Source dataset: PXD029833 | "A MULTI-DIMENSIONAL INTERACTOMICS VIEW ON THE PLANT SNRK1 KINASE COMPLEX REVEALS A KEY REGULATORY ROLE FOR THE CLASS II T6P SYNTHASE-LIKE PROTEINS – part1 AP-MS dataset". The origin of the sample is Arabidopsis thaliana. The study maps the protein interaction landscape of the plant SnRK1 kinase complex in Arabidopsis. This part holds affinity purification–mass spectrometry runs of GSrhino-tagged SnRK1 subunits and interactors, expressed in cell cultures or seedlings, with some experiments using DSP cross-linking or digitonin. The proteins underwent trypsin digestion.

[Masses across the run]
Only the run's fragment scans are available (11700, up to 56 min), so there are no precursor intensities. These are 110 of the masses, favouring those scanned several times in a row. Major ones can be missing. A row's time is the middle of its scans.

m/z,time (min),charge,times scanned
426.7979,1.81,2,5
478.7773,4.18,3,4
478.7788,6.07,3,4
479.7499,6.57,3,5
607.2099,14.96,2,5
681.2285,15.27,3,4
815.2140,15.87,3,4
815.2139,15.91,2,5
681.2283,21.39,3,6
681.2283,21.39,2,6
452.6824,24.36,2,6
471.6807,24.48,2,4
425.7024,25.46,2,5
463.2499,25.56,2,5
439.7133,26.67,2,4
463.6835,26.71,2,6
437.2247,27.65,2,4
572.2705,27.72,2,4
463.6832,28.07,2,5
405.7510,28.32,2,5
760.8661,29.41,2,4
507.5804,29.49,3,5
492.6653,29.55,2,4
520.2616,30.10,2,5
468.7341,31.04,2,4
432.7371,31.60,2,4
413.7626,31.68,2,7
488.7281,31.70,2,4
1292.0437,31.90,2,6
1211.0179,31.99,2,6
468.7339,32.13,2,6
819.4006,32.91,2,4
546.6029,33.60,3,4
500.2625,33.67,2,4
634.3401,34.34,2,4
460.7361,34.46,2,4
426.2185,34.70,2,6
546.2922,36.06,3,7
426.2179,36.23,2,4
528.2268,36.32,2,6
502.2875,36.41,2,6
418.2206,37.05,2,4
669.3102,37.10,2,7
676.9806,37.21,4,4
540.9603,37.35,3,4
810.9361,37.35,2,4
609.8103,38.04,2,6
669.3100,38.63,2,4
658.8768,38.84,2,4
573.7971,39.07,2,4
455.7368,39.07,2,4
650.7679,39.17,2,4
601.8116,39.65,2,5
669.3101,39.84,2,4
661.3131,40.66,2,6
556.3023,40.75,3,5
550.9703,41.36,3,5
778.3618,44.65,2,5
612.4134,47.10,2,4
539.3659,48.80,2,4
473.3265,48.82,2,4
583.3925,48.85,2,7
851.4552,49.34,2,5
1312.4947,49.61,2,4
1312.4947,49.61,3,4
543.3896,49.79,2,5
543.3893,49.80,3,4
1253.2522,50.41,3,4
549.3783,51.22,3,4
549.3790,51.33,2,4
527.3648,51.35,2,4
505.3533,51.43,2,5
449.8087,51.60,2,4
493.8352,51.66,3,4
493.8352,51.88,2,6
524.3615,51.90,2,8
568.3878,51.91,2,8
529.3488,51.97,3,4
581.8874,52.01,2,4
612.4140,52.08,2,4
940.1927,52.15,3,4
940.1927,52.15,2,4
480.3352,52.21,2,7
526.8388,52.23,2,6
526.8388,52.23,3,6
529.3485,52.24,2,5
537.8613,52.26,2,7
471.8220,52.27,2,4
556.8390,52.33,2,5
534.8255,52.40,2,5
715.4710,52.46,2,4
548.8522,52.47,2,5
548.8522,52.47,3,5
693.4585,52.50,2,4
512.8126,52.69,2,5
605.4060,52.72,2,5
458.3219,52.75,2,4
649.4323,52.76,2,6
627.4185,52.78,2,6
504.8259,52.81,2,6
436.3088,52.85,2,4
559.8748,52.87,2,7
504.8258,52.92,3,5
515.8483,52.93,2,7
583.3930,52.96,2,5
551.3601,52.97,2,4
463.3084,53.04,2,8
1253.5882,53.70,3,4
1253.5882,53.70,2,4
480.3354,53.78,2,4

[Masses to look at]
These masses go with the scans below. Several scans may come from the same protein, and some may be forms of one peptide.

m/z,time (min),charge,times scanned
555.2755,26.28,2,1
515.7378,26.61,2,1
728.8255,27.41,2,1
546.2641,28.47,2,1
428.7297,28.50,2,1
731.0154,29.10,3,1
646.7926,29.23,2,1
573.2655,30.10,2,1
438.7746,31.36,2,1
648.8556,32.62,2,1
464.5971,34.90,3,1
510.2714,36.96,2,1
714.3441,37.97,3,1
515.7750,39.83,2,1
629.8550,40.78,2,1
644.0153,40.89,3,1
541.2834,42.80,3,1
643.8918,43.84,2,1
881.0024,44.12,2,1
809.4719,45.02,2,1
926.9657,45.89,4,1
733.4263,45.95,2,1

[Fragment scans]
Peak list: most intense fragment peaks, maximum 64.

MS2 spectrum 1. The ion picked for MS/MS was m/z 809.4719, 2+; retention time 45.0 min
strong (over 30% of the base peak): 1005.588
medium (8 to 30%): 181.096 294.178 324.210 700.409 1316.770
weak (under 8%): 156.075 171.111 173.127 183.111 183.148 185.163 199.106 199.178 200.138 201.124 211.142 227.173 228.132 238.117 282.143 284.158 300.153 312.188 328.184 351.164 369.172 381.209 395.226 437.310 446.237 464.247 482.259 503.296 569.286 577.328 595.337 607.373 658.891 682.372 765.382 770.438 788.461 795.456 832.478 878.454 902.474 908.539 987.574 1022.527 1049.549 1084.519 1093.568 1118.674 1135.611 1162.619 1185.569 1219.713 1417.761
Proposed sequence: ISTPTIPILLSTYAK
Confidence: 0.90
Protein: AP-2 complex subunit alpha-1 (ALPHA-ADR, Q8LPL6)
Identified fragments:
381.21: y3
482.26: y4
569.29: y5
682.37: y6
795.46: y7
908.54: y8
1005.59: y9
503.30: y9^2
1118.67: y10
1219.71: y11
1316.77: y12
658.89: y12^2
201.12: b2
200.14: y2-H2O
464.25: y4-H2O
987.57: y9-H2O
700.41: y13-H2O^2
183.11: b2-H2O
284.16: b3-H2O
595.34: b6-H2O
173.13: a2
171.11: internal TP-CO
181.10: internal TP-H2O
183.15: internal IP-CO
199.11: internal TP
199.18: internal IL-CO
211.14: internal IP
227.17: internal IL
282.14: internal TPT-H2O
294.18: internal PTI-H2O
300.15: internal TPT
312.19: internal PTI
437.31: internal IPIL

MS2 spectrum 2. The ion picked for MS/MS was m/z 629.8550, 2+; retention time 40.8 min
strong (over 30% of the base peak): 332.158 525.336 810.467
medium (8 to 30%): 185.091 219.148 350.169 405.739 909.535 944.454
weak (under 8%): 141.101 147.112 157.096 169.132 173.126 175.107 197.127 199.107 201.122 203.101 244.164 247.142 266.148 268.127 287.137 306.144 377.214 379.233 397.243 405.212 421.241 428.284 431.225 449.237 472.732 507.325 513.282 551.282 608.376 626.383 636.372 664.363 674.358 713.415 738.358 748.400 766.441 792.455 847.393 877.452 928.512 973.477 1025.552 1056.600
Proposed sequence: TTFVPSTPPALK
Confidence: 0.99
Protein: Protein transport protein SEC31 homolog B (SEC31B, Q8L611)
Identified fragments:
147.11: y1
428.28: y4
525.34: y5
626.38: y6
713.42: y7
810.47: y8
405.74: y8^2
909.54: y9
1056.60: y10
203.10: b2
350.17: b3
449.24: b4
608.38: y6-H2O
792.46: y8-H2O
185.09: b2-H2O
332.16: b3-H2O
431.23: b4-H2O
175.11: a2
421.24: a4
169.13: internal VP-CO
197.13: internal VP
199.11: internal TP
219.15: internal FV-CO
247.14: internal FV
266.15: internal PPA
379.23: internal PPAL
551.28: internal PSTPPA

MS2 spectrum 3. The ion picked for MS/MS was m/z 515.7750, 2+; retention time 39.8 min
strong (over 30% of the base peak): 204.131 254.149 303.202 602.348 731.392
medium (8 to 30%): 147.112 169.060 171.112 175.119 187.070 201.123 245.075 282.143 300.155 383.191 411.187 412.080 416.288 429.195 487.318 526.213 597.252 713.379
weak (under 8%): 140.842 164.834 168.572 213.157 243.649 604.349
Proposed sequence: EGIEDAIVGK
Confidence: 0.99
Protein: Cell cycle control crn (Crooked neck) protein-like (Q8GTX9)
Identified fragments:
147.11: y1
204.13: y2
303.20: y3
416.29: y4
487.32: y5
602.35: y6
731.39: y7
187.07: b2
300.16: b3
429.20: b4
713.38: y7-H2O
169.06: b2-H2O
282.14: b3-H2O
411.19: b4-H2O
526.21: b5-H2O
597.25: b6-H2O
171.11: internal GI
213.16: internal IV
245.08: internal ED

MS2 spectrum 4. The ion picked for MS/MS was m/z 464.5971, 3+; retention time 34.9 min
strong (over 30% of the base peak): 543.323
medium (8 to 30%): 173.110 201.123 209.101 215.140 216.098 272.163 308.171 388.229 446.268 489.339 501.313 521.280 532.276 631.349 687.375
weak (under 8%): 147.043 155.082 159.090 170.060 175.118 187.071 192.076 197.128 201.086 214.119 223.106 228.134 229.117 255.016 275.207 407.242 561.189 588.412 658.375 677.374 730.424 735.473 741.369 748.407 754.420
Proposed sequence: AHVVNVGATPGLTR
Confidence: 0.99
Protein: Guanine nucleotide-binding protein-like NSN1 (NSN1, Q9M8Z5)
Identified fragments:
175.12: y1
446.27: y4
543.32: y5
272.16: y5^2
209.10: b2
308.17: b3
407.24: b4
521.28: b5
677.37: b7
748.41: b8
754.42: y8-H2O
155.08: internal PG
197.13: internal LT-H2O
214.12: internal VN
215.14: internal LT
228.13: internal VGA

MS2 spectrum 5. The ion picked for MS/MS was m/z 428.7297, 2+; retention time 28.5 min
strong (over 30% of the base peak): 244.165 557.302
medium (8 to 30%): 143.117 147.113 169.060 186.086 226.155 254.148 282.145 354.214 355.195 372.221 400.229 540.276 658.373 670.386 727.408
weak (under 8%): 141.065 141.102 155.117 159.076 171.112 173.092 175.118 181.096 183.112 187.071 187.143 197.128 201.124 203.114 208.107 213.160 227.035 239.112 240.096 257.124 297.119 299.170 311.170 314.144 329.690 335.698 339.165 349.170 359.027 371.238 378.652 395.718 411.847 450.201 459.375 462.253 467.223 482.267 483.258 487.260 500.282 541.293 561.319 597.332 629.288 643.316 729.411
Proposed sequence: EGLGQQPK
Confidence: 0.99
Protein: Similarity to transcription regulator (Q9FK48)
Identified fragments:
147.11: y1
244.17: y2
372.22: y3
500.28: y4
557.30: y5
670.39: y6
335.70: y6^2
727.41: y7
187.07: b2
226.16: y2-H2O
354.21: y3-H2O
355.20: y3-NH3
482.27: y4-H2O
483.26: y4-NH3
540.28: y5-NH3
169.06: b2-H2O
282.15: b3-H2O
339.17: b4-H2O
467.22: b5-H2O
159.08: a2
143.12: internal GL-CO
171.11: internal GL
186.09: internal GQ
257.12: internal QQ
299.17: internal LGQ
314.14: internal GQQ

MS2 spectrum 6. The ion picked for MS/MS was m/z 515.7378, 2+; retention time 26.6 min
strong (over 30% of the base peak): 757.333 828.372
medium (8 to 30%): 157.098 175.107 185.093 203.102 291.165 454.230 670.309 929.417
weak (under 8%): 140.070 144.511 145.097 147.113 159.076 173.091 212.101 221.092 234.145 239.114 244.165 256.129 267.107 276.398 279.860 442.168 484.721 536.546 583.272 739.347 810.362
Proposed sequence: TTASSEYGSK
Confidence: 0.99
Protein: Uncharacterized protein T12C14_230 (T12C14_230, Q9LZN7)
Identified fragments:
147.11: y1
234.15: y2
291.17: y3
454.23: y4
583.27: y5
670.31: y6
757.33: y7
828.37: y8
929.42: y9
203.10: b2
810.36: y8-H2O
185.09: b2-H2O
256.13: b3-H2O
175.11: a2
145.10: internal TA-CO
159.08: internal AS
173.09: internal TA
221.09: internal YG

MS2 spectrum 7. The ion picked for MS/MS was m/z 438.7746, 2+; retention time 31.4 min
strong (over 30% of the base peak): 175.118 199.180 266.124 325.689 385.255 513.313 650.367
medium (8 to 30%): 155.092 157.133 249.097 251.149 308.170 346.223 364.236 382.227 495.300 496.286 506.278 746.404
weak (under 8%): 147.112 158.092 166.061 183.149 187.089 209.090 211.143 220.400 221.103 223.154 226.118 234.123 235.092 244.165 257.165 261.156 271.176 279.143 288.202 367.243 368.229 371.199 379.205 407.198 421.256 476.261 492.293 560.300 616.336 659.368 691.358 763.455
Proposed sequence: LLHQPLR
Confidence: 0.99
Protein: Small ribosomal subunit protein uS4m (RPS4, Q31708)
Identified fragments:
175.12: y1
288.20: y2
385.26: y3
513.31: y4
650.37: y5
325.69: y5^2
763.46: y6
382.23: y6^2
364.24: b3
492.29: b4
158.09: y1-NH3
271.18: y2-NH3
367.24: y3-H2O
368.23: y3-NH3
495.30: y4-H2O
496.29: y4-NH3
346.22: b3-H2O
199.18: a2
183.15: internal PL-CO
211.14: internal PL
223.15: internal LH-CO
226.12: internal QP
251.15: internal LH
266.12: internal HQ
379.21: internal LHQ
476.26: internal LHQP

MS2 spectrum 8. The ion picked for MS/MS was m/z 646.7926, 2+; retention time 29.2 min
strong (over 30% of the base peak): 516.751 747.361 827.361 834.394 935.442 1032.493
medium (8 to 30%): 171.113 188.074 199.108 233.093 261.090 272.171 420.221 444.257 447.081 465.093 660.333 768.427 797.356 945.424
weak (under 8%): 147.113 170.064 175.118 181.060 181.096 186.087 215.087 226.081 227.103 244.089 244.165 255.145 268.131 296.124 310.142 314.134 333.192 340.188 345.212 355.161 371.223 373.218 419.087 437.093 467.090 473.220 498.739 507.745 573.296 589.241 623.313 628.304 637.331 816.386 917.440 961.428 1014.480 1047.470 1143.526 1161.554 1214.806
Proposed sequence: MEPTSSSEATPR
Confidence: 0.99
Protein: Transcription factor 25 (At2g46900, A0A178VSX5)
Identified fragments:
175.12: y1
272.17: y2
373.22: y3
444.26: y4
573.30: y5
660.33: y6
747.36: y7
834.39: y8
935.44: y9
1032.49: y10
516.75: y10^2
261.09: b2
255.15: y2-NH3
816.39: y8-H2O
1014.48: y10-H2O
507.75: y10-H2O^2
1143.53: y11-H2O
233.09: a2
171.11: internal PT-CO
181.10: internal PT-H2O
199.11: internal PT
227.10: internal EP
589.24: internal PTSSSE

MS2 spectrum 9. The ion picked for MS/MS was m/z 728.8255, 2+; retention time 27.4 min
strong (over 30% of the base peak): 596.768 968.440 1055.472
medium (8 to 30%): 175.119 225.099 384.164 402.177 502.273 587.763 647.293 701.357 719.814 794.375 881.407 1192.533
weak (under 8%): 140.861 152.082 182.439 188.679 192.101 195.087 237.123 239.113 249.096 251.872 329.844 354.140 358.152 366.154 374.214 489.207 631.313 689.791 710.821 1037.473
Proposed sequence: YTHSSSYEQAQR
Confidence: 0.99
Protein: Transcription factor 25 (At2g46900, A0A178VSX5)
Identified fragments:
175.12: y1
374.21: y3
502.27: y4
631.31: y5
794.38: y6
881.41: y7
968.44: y8
1055.47: y9
1192.53: y10
596.77: y10^2
647.29: y11^2
402.18: b3
489.21: b4
587.76: y10-H2O^2
384.16: b3-H2O
237.12: a2
719.81: p-H2O^2
225.10: internal HS
239.11: internal TH

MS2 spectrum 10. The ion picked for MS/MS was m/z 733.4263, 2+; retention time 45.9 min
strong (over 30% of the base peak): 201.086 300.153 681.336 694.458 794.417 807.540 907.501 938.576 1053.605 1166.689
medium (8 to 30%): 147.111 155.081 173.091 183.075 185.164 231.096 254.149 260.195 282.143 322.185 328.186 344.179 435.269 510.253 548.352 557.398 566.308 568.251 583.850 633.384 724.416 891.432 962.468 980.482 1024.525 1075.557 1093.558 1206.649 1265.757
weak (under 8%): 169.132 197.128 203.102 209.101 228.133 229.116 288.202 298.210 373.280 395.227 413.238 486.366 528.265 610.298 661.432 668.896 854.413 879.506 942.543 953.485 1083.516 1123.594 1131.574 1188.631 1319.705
Proposed sequence: EAVLDMLHALILK
Confidence: 0.99
Protein: Uncharacterized protein AT4g30990 (F6I18.100, O65551)
Identified fragments:
147.11: y1
260.20: y2
373.28: y3
486.37: y4
557.40: y5
694.46: y6
807.54: y7
938.58: y8
1053.61: y9
1166.69: y10
583.85: y10^2
1265.76: y11
633.38: y11^2
668.90: y12^2
201.09: b2
300.15: b3
413.24: b4
528.27: b5
980.48: b9
1093.56: b10
1206.65: b11
183.08: b2-H2O
282.14: b3-H2O
395.23: b4-H2O
510.25: b5-H2O
891.43: b8-H2O
962.47: b9-H2O
1075.56: b10-H2O
1188.63: b11-H2O
173.09: a2
724.42: p-H2O^2
209.10: internal HA
229.12: internal LD
298.21: internal ALI
322.19: internal LHA
328.19: internal VLD
435.27: internal LHAL

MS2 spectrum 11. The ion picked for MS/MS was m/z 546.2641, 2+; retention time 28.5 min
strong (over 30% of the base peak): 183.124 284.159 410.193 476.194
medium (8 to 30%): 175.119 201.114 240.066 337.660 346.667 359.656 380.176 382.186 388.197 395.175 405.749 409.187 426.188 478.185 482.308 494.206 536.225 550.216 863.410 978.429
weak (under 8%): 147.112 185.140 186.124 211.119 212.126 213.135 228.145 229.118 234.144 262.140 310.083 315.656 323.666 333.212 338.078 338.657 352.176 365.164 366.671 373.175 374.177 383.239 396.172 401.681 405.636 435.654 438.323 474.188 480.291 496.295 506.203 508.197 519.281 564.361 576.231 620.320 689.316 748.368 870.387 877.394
Proposed sequence: IDDQTGEVSK
Confidence: 0.90
Protein: Chromatin structure-remodeling complex protein SYD (SYD, F4IHS2)
Identified fragments:
147.11: y1
234.14: y2
333.21: y3
519.28: y5
620.32: y6
863.41: y8
978.43: y9
229.12: b2

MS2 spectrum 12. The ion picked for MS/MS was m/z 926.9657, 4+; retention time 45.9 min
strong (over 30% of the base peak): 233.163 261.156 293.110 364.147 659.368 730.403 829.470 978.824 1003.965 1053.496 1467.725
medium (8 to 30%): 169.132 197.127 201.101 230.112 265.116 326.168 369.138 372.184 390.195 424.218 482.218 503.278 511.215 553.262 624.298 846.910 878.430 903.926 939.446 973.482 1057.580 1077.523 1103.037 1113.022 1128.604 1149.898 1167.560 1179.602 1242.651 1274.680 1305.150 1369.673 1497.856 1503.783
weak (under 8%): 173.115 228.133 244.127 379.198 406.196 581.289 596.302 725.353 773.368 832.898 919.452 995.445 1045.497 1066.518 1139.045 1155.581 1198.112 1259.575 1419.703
Proposed sequence: FLYEAFPVESQLQHFLHDNFNAEVVAGVIENK
Confidence: 0.99
Protein: DExH-box ATP-dependent RNA helicase DExH12 (BRR2A, Q9SYP1)
Identified fragments:
390.20: y3
503.28: y4
659.37: y6
730.40: y7
829.47: y8
1057.58: y10
1128.60: y11
1242.65: y12
1503.78: y14
878.43: y16^2
1305.15: y23^2
1369.67: y24^2
1467.73: y26^2
978.82: y26^3
261.16: b2
424.22: b3
553.26: b4
624.30: b5
244.13: y2-NH3
372.18: y3-H2O
233.16: a2
596.30: a5
169.13: internal PV-CO
197.13: internal PV
228.13: internal VAG
265.12: internal YE-CO
293.11: internal YE
326.17: internal PVE
364.15: internal YEA
406.20: internal LYE
511.22: internal YEAF

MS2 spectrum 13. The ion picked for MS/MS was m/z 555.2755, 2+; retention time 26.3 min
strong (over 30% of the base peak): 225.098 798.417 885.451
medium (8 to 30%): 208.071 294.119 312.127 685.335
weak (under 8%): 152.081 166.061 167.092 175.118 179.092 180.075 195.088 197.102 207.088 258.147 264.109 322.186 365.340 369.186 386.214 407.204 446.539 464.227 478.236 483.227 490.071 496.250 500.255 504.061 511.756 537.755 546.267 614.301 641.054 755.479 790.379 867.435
Proposed sequence: SHSLANNPNR
Confidence: 0.99
Protein: Zinc finger CCCH domain-containing protein 56 (At5g12850, Q9LXV4)
Identified fragments:
175.12: y1
386.21: y3
500.26: y4
614.30: y5
685.34: y6
798.42: y7
885.45: y8
511.76: y9^2
225.10: b2
312.13: b3
496.25: b5
369.19: y3-NH3
483.23: y4-NH3
867.44: y8-H2O
207.09: b2-H2O
294.12: b3-H2O
407.20: b4-H2O
478.24: b5-H2O
197.10: a2
546.27: p-H2O^2

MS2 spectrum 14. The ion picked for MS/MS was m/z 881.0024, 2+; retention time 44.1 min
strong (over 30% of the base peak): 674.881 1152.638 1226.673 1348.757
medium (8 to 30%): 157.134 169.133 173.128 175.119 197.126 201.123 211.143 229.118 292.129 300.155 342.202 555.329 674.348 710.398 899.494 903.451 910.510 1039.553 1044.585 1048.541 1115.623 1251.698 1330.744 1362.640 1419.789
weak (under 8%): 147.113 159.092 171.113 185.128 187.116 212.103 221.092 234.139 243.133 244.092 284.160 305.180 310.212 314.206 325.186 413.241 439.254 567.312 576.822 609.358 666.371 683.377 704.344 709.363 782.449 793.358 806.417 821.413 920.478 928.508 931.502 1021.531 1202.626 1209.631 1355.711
Proposed sequence: IDIAPVLEGAVQHIASK
Confidence: 0.99
Protein: Actin-related protein 7 (ARP7, Q8L4Y5)
Identified fragments:
147.11: y1
305.18: y3
555.33: y5
683.38: y6
782.45: y7
910.51: y9
1039.55: y10
1152.64: y11
576.82: y11^2
1251.70: y12
1348.76: y13
674.88: y13^2
1419.79: y14
710.40: y14^2
229.12: b2
342.20: b3
413.24: b4
609.36: b6
1021.53: y10-H2O
1330.74: y13-H2O
666.37: y13-NH3^2
201.12: a2
314.21: a3
157.13: internal IA-CO
169.13: internal PV-CO
171.11: internal AV
185.13: internal IA
197.13: internal PV
243.13: internal LE
300.16: internal DIA
310.21: internal PVL
439.25: internal PVLE
567.31: internal PVLEGA

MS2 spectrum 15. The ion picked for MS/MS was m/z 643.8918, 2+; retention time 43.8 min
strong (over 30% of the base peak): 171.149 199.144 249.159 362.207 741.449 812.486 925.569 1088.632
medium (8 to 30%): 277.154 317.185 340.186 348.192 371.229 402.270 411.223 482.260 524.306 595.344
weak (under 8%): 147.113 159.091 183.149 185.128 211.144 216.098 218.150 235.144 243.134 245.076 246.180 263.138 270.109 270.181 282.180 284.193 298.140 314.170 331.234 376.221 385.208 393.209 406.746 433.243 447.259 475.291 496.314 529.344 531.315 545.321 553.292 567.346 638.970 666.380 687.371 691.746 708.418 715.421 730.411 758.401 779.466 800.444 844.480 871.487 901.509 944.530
Proposed sequence: VVYIAPLEAIAK
Confidence: 0.99
Protein: DExH-box ATP-dependent RNA helicase DExH12 (BRR2A, Q9SYP1) (or a close relative)
Identified fragments:
147.11: y1
218.15: y2
331.23: y3
402.27: y4
531.32: y5
741.45: y7
371.23: y7^2
812.49: y8
406.75: y8^2
925.57: y9
1088.63: y10
199.14: b2
362.21: b3
475.29: b4
171.15: a2
183.15: internal PL-CO
185.13: internal IA
211.14: internal PL
235.14: internal VY-CO
243.13: internal LE
249.16: internal YI-CO
263.14: internal VY
277.15: internal YI
282.18: internal IAP
314.17: internal LEA
340.19: internal PLE
348.19: internal YIA
376.22: internal VYI
385.21: internal EAIA
411.22: internal APLE
447.26: internal VYIA
524.31: internal PLEAI
595.34: internal PLEAIA

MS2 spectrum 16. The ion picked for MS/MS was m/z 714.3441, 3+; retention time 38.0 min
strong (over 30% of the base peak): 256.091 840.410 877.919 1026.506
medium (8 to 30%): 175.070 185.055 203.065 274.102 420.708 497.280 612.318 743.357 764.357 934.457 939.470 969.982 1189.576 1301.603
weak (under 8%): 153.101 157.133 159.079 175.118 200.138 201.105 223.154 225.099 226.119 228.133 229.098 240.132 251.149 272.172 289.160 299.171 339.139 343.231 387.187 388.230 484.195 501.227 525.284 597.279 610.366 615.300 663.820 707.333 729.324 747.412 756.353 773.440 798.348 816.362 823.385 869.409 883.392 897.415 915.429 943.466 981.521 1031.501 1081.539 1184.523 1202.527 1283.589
Proposed sequence: DSALNINSHYSVPMSHVNR
Confidence: 0.99
Protein: a variant or close relative of Zinc finger CCCH domain-containing protein 4 (At1g07360, Q9LNV5)
Identified fragments:
175.12: y1
289.16: y2
388.23: y3
525.28: y4
612.32: y5
743.36: y6
840.41: y7
420.71: y7^2
939.47: y8
1026.51: y9
1189.58: y10
663.82: y11^2
707.33: y12^2
764.36: y13^2
877.92: y15^2
934.46: y16^2
969.98: y17^2
203.07: b2
274.10: b3
387.19: b4
501.23: b5
1202.53: b11
1301.60: b12
823.39: y7-NH3
869.41: y15-NH3^2
185.06: b2-H2O
256.09: b3-H2O
484.20: b5-NH3
597.28: b6-NH3
1184.52: b11-H2O
1283.59: b12-H2O
756.35: b14-H2O^2
175.07: a2
200.14: internal LN-CO
201.11: internal PM-CO
225.10: internal SH
228.13: internal LN
229.10: internal PM
299.17: internal ALN
339.14: internal NSH

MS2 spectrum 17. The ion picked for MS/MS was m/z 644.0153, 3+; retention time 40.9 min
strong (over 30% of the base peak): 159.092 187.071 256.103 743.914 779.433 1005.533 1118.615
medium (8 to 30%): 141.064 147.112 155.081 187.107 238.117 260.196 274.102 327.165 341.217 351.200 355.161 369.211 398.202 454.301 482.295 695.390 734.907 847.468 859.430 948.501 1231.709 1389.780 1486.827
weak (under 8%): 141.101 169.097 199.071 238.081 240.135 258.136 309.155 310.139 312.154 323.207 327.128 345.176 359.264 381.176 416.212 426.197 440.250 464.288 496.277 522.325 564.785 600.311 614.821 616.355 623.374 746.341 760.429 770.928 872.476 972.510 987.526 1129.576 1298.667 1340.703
Proposed sequence: GESVAPGTLLGTSHTYVIK
Confidence: 0.99
Protein: Proline-rich spliceosome-associated (PSP) family protein (At4g21660, A0A1P8B4Y6)
Identified fragments:
147.11: y1
260.20: y2
359.26: y3
522.33: y4
623.37: y5
760.43: y6
847.47: y7
948.50: y8
1005.53: y9
1118.62: y10
1231.71: y11
616.36: y11^2
1389.78: y13
695.39: y13^2
1486.83: y14
743.91: y14^2
779.43: y15^2
872.48: y17^2
187.07: b2
274.10: b3
987.53: y9-H2O
734.91: y14-H2O^2
770.93: y15-NH3^2
355.16: b4-H2O
426.20: b5-H2O
141.10: internal AP-CO
155.08: internal PG
169.10: internal AP
187.11: internal SV
327.17: internal APGT
369.21: internal PGTL
482.30: internal PGTLL

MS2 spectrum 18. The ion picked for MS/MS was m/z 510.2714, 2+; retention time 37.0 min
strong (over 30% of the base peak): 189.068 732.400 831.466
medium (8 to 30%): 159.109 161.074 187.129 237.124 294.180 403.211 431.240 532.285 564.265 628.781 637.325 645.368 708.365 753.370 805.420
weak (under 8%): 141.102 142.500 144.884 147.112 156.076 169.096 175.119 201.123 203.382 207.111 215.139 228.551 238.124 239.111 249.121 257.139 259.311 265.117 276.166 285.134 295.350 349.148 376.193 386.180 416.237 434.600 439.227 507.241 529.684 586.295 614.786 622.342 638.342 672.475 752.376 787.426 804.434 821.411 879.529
Proposed sequence: GMVSITHFK
Confidence: 0.99
Protein: Small ribosomal subunit protein uS4m (RPS4, Q31708)
Identified fragments:
147.11: y1
294.18: y2
431.24: y3
532.29: y4
645.37: y5
732.40: y6
831.47: y7
416.24: y7^2
189.07: b2
161.07: a2
201.12: internal SI
215.14: internal IT
239.11: internal TH
257.14: internal HF-CO
285.13: internal HF
386.18: internal THF
439.23: internal SITH

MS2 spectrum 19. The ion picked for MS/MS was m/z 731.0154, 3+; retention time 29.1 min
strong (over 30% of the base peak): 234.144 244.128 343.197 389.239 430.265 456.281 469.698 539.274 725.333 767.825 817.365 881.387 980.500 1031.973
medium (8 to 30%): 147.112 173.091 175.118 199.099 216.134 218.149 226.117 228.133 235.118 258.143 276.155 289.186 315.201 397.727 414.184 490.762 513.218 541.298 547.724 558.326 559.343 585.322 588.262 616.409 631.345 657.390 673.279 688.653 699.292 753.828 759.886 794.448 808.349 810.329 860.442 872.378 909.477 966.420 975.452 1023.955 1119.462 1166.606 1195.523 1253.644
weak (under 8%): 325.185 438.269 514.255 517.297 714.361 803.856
Proposed sequence: KNEDADHQSSVADHVQPVSK
Confidence: 0.99
Protein: Transcription factor 25 (At2g46900, A0A178VSX5)
Identified fragments:
147.11: y1
234.14: y2
430.27: y4
558.33: y5
657.39: y6
794.45: y7
397.73: y7^2
909.48: y8
980.50: y9
490.76: y9^2
1166.61: y11
1253.64: y12
759.89: y14^2
1031.97: y19^2
673.28: b6
810.33: b7
469.70: b8^2
513.22: b9^2
699.29: b13^2
767.83: b14^2
817.37: b15^2
881.39: b16^2
216.13: y2-H2O
315.20: y3-H2O
541.30: y5-NH3
226.12: b2-NH3
547.72: b10-H2O^2
808.35: b15-H2O^2
872.38: b16-H2O^2
725.33: p-NH3^3
228.13: internal VQ
258.14: internal SVA
325.19: internal VQP

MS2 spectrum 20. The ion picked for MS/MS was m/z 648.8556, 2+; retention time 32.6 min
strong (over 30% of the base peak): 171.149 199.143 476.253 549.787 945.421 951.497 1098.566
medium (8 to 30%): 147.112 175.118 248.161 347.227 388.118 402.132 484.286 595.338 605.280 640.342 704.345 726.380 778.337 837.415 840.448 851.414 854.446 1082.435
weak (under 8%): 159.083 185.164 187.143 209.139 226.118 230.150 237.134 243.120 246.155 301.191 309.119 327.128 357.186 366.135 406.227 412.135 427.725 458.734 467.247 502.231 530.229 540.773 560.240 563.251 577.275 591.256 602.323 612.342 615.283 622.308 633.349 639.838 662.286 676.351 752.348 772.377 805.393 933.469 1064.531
Proposed sequence: VVFPQNQHVTK
Confidence: 0.99
Protein: Actin-related protein 7 (ARP7, Q8L4Y5)
Identified fragments:
147.11: y1
248.16: y2
347.23: y3
484.29: y4
612.34: y5
726.38: y6
854.45: y7
427.73: y7^2
951.50: y8
476.25: y8^2
1098.57: y9
549.79: y9^2
199.14: b2
230.15: y2-H2O
837.42: y7-NH3
467.25: y8-H2O^2
171.15: a2
640.34: p-NH3^2
209.14: internal HV-CO
226.12: internal PQ
237.13: internal HV
605.28: internal PQNQH
704.35: internal PQNQHV

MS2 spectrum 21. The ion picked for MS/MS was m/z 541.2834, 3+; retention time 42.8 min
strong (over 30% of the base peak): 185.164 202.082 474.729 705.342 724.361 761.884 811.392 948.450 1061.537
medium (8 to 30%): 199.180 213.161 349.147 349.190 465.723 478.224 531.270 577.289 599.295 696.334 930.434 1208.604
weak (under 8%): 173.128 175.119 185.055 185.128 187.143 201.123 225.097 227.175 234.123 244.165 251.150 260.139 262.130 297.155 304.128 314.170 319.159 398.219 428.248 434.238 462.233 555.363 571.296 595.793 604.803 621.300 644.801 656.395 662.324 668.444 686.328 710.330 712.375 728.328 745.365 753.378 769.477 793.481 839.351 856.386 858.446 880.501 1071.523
Proposed sequence: VLSNFLHSFVESSR
Confidence: 0.99
Protein: Peroxisome biogenesis protein 5 (PEX5, Q9FMA3)
Identified fragments:
175.12: y1
478.22: y4
577.29: y5
724.36: y6
811.39: y7
948.45: y8
474.73: y8^2
1061.54: y9
531.27: y9^2
1208.60: y10
604.80: y10^2
705.34: y12^2
761.88: y13^2
213.16: b2
930.43: y8-H2O
465.72: y8-H2O^2
696.33: y12-H2O^2
753.38: y13-NH3^2
185.16: a2
173.13: internal LS-CO
201.12: internal LS
202.08: internal SN
225.10: internal HS
251.15: internal LH
398.22: internal FLH
462.23: internal LSNF

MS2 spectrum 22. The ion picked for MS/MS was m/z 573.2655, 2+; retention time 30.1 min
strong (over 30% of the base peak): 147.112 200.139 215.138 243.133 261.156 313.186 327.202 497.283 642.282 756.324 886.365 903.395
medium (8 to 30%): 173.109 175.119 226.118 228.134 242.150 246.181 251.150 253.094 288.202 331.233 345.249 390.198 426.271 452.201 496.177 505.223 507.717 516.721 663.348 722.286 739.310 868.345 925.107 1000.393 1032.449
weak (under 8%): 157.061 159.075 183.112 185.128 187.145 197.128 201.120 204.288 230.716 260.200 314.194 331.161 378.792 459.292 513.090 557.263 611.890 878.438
Proposed sequence: LEFNHDENK
Confidence: 0.99
Protein: Transcription factor 25 (At2g46900, A0A178VSX5)
Identified fragments:
147.11: y1
261.16: y2
505.22: y4
642.28: y5
903.40: y7
452.20: y7^2
516.72: y8^2
243.13: b2
390.20: b3
756.32: b6
886.37: y7-NH3
507.72: y8-H2O^2
739.31: b6-NH3
868.35: b7-NH3
215.14: a2
253.09: internal HD
496.18: internal NHDE

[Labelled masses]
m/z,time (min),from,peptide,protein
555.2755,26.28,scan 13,SHSLANNPNR,At5g12850
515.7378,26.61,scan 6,TTASSEYGSK,Uncharacterized protein T12C14_230 (Q9LZN7)
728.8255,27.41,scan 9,YTHSSSYEQAQR,Transcription factor 25 (A0A178VSX5)
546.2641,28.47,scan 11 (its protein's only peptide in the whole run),IDDQTGEVSK,SYD (rests on one peptide)
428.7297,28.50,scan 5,EGLGQQPK,Similarity to transcription regulator (Q9FK48)
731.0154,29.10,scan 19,KNEDADHQSSVADHVQPVSK,Transcription factor 25 (A0A178VSX5)
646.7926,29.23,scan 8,MEPTSSSEATPR,Transcription factor 25 (A0A178VSX5)
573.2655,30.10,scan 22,LEFNHDENK,Transcription factor 25 (A0A178VSX5)
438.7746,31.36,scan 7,LLHQPLR,RPS4
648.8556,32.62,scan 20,VVFPQNQHVTK,ARP7
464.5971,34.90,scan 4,AHVVNVGATPGLTR,NSN1
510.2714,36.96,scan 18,GMVSITHFK,RPS4
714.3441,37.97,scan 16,DSALNINSHYSVPMSHVNR,a variant or close relative of At1g07360
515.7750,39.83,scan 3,EGIEDAIVGK,Cell cycle control crn (Crooked neck) protein-like (Q8GTX9)
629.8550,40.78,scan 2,TTFVPSTPPALK,SEC31B
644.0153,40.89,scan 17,GESVAPGTLLGTSHTYVIK,Proline-rich spliceosome-associated (PSP) family protein (A0A1P8B4Y6)
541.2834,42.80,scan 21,VLSNFLHSFVESSR,PEX5
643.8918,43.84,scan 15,VVYIAPLEAIAK,BRR2A (or a close relative)
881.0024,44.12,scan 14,IDIAPVLEGAVQHIASK,ARP7
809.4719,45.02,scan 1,ISTPTIPILLSTYAK,ALPHA-ADR
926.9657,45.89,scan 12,FLYEAFPVESQLQHFLHDNFNAEVVAGVIENK,BRR2A
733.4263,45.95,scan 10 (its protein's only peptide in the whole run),EAVLDMLHALILK,F6I18.100 (rests on one peptide)

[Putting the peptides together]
- Scans 7 and 18: 2 peptides of Small ribosomal subunit protein uS4m (RPS4, Q31708). These scans cover residues 137-145 and 183-189 of its 362 residues.
- Scans 8, 9, 19 and 22: 4 peptides of Transcription factor 25 (At2g46900, A0A178VSX5). These scans cover residues 64-83, 228-239, 311-319 and 409-420 of its 627 residues.
- Scans 12 and 15: 2 peptides of DExH-box ATP-dependent RNA helicase DExH12 (BRR2A, Q9SYP1). These scans cover residues 1401-1412 and 1744-1775 of its 2171 residues. 1 of the peptides could also come from a close relative.
- Scans 14 and 20: 2 peptides of Actin-related protein 7 (ARP7, Q8L4Y5). These scans cover residues 148-164 and 337-347 of its 363 residues.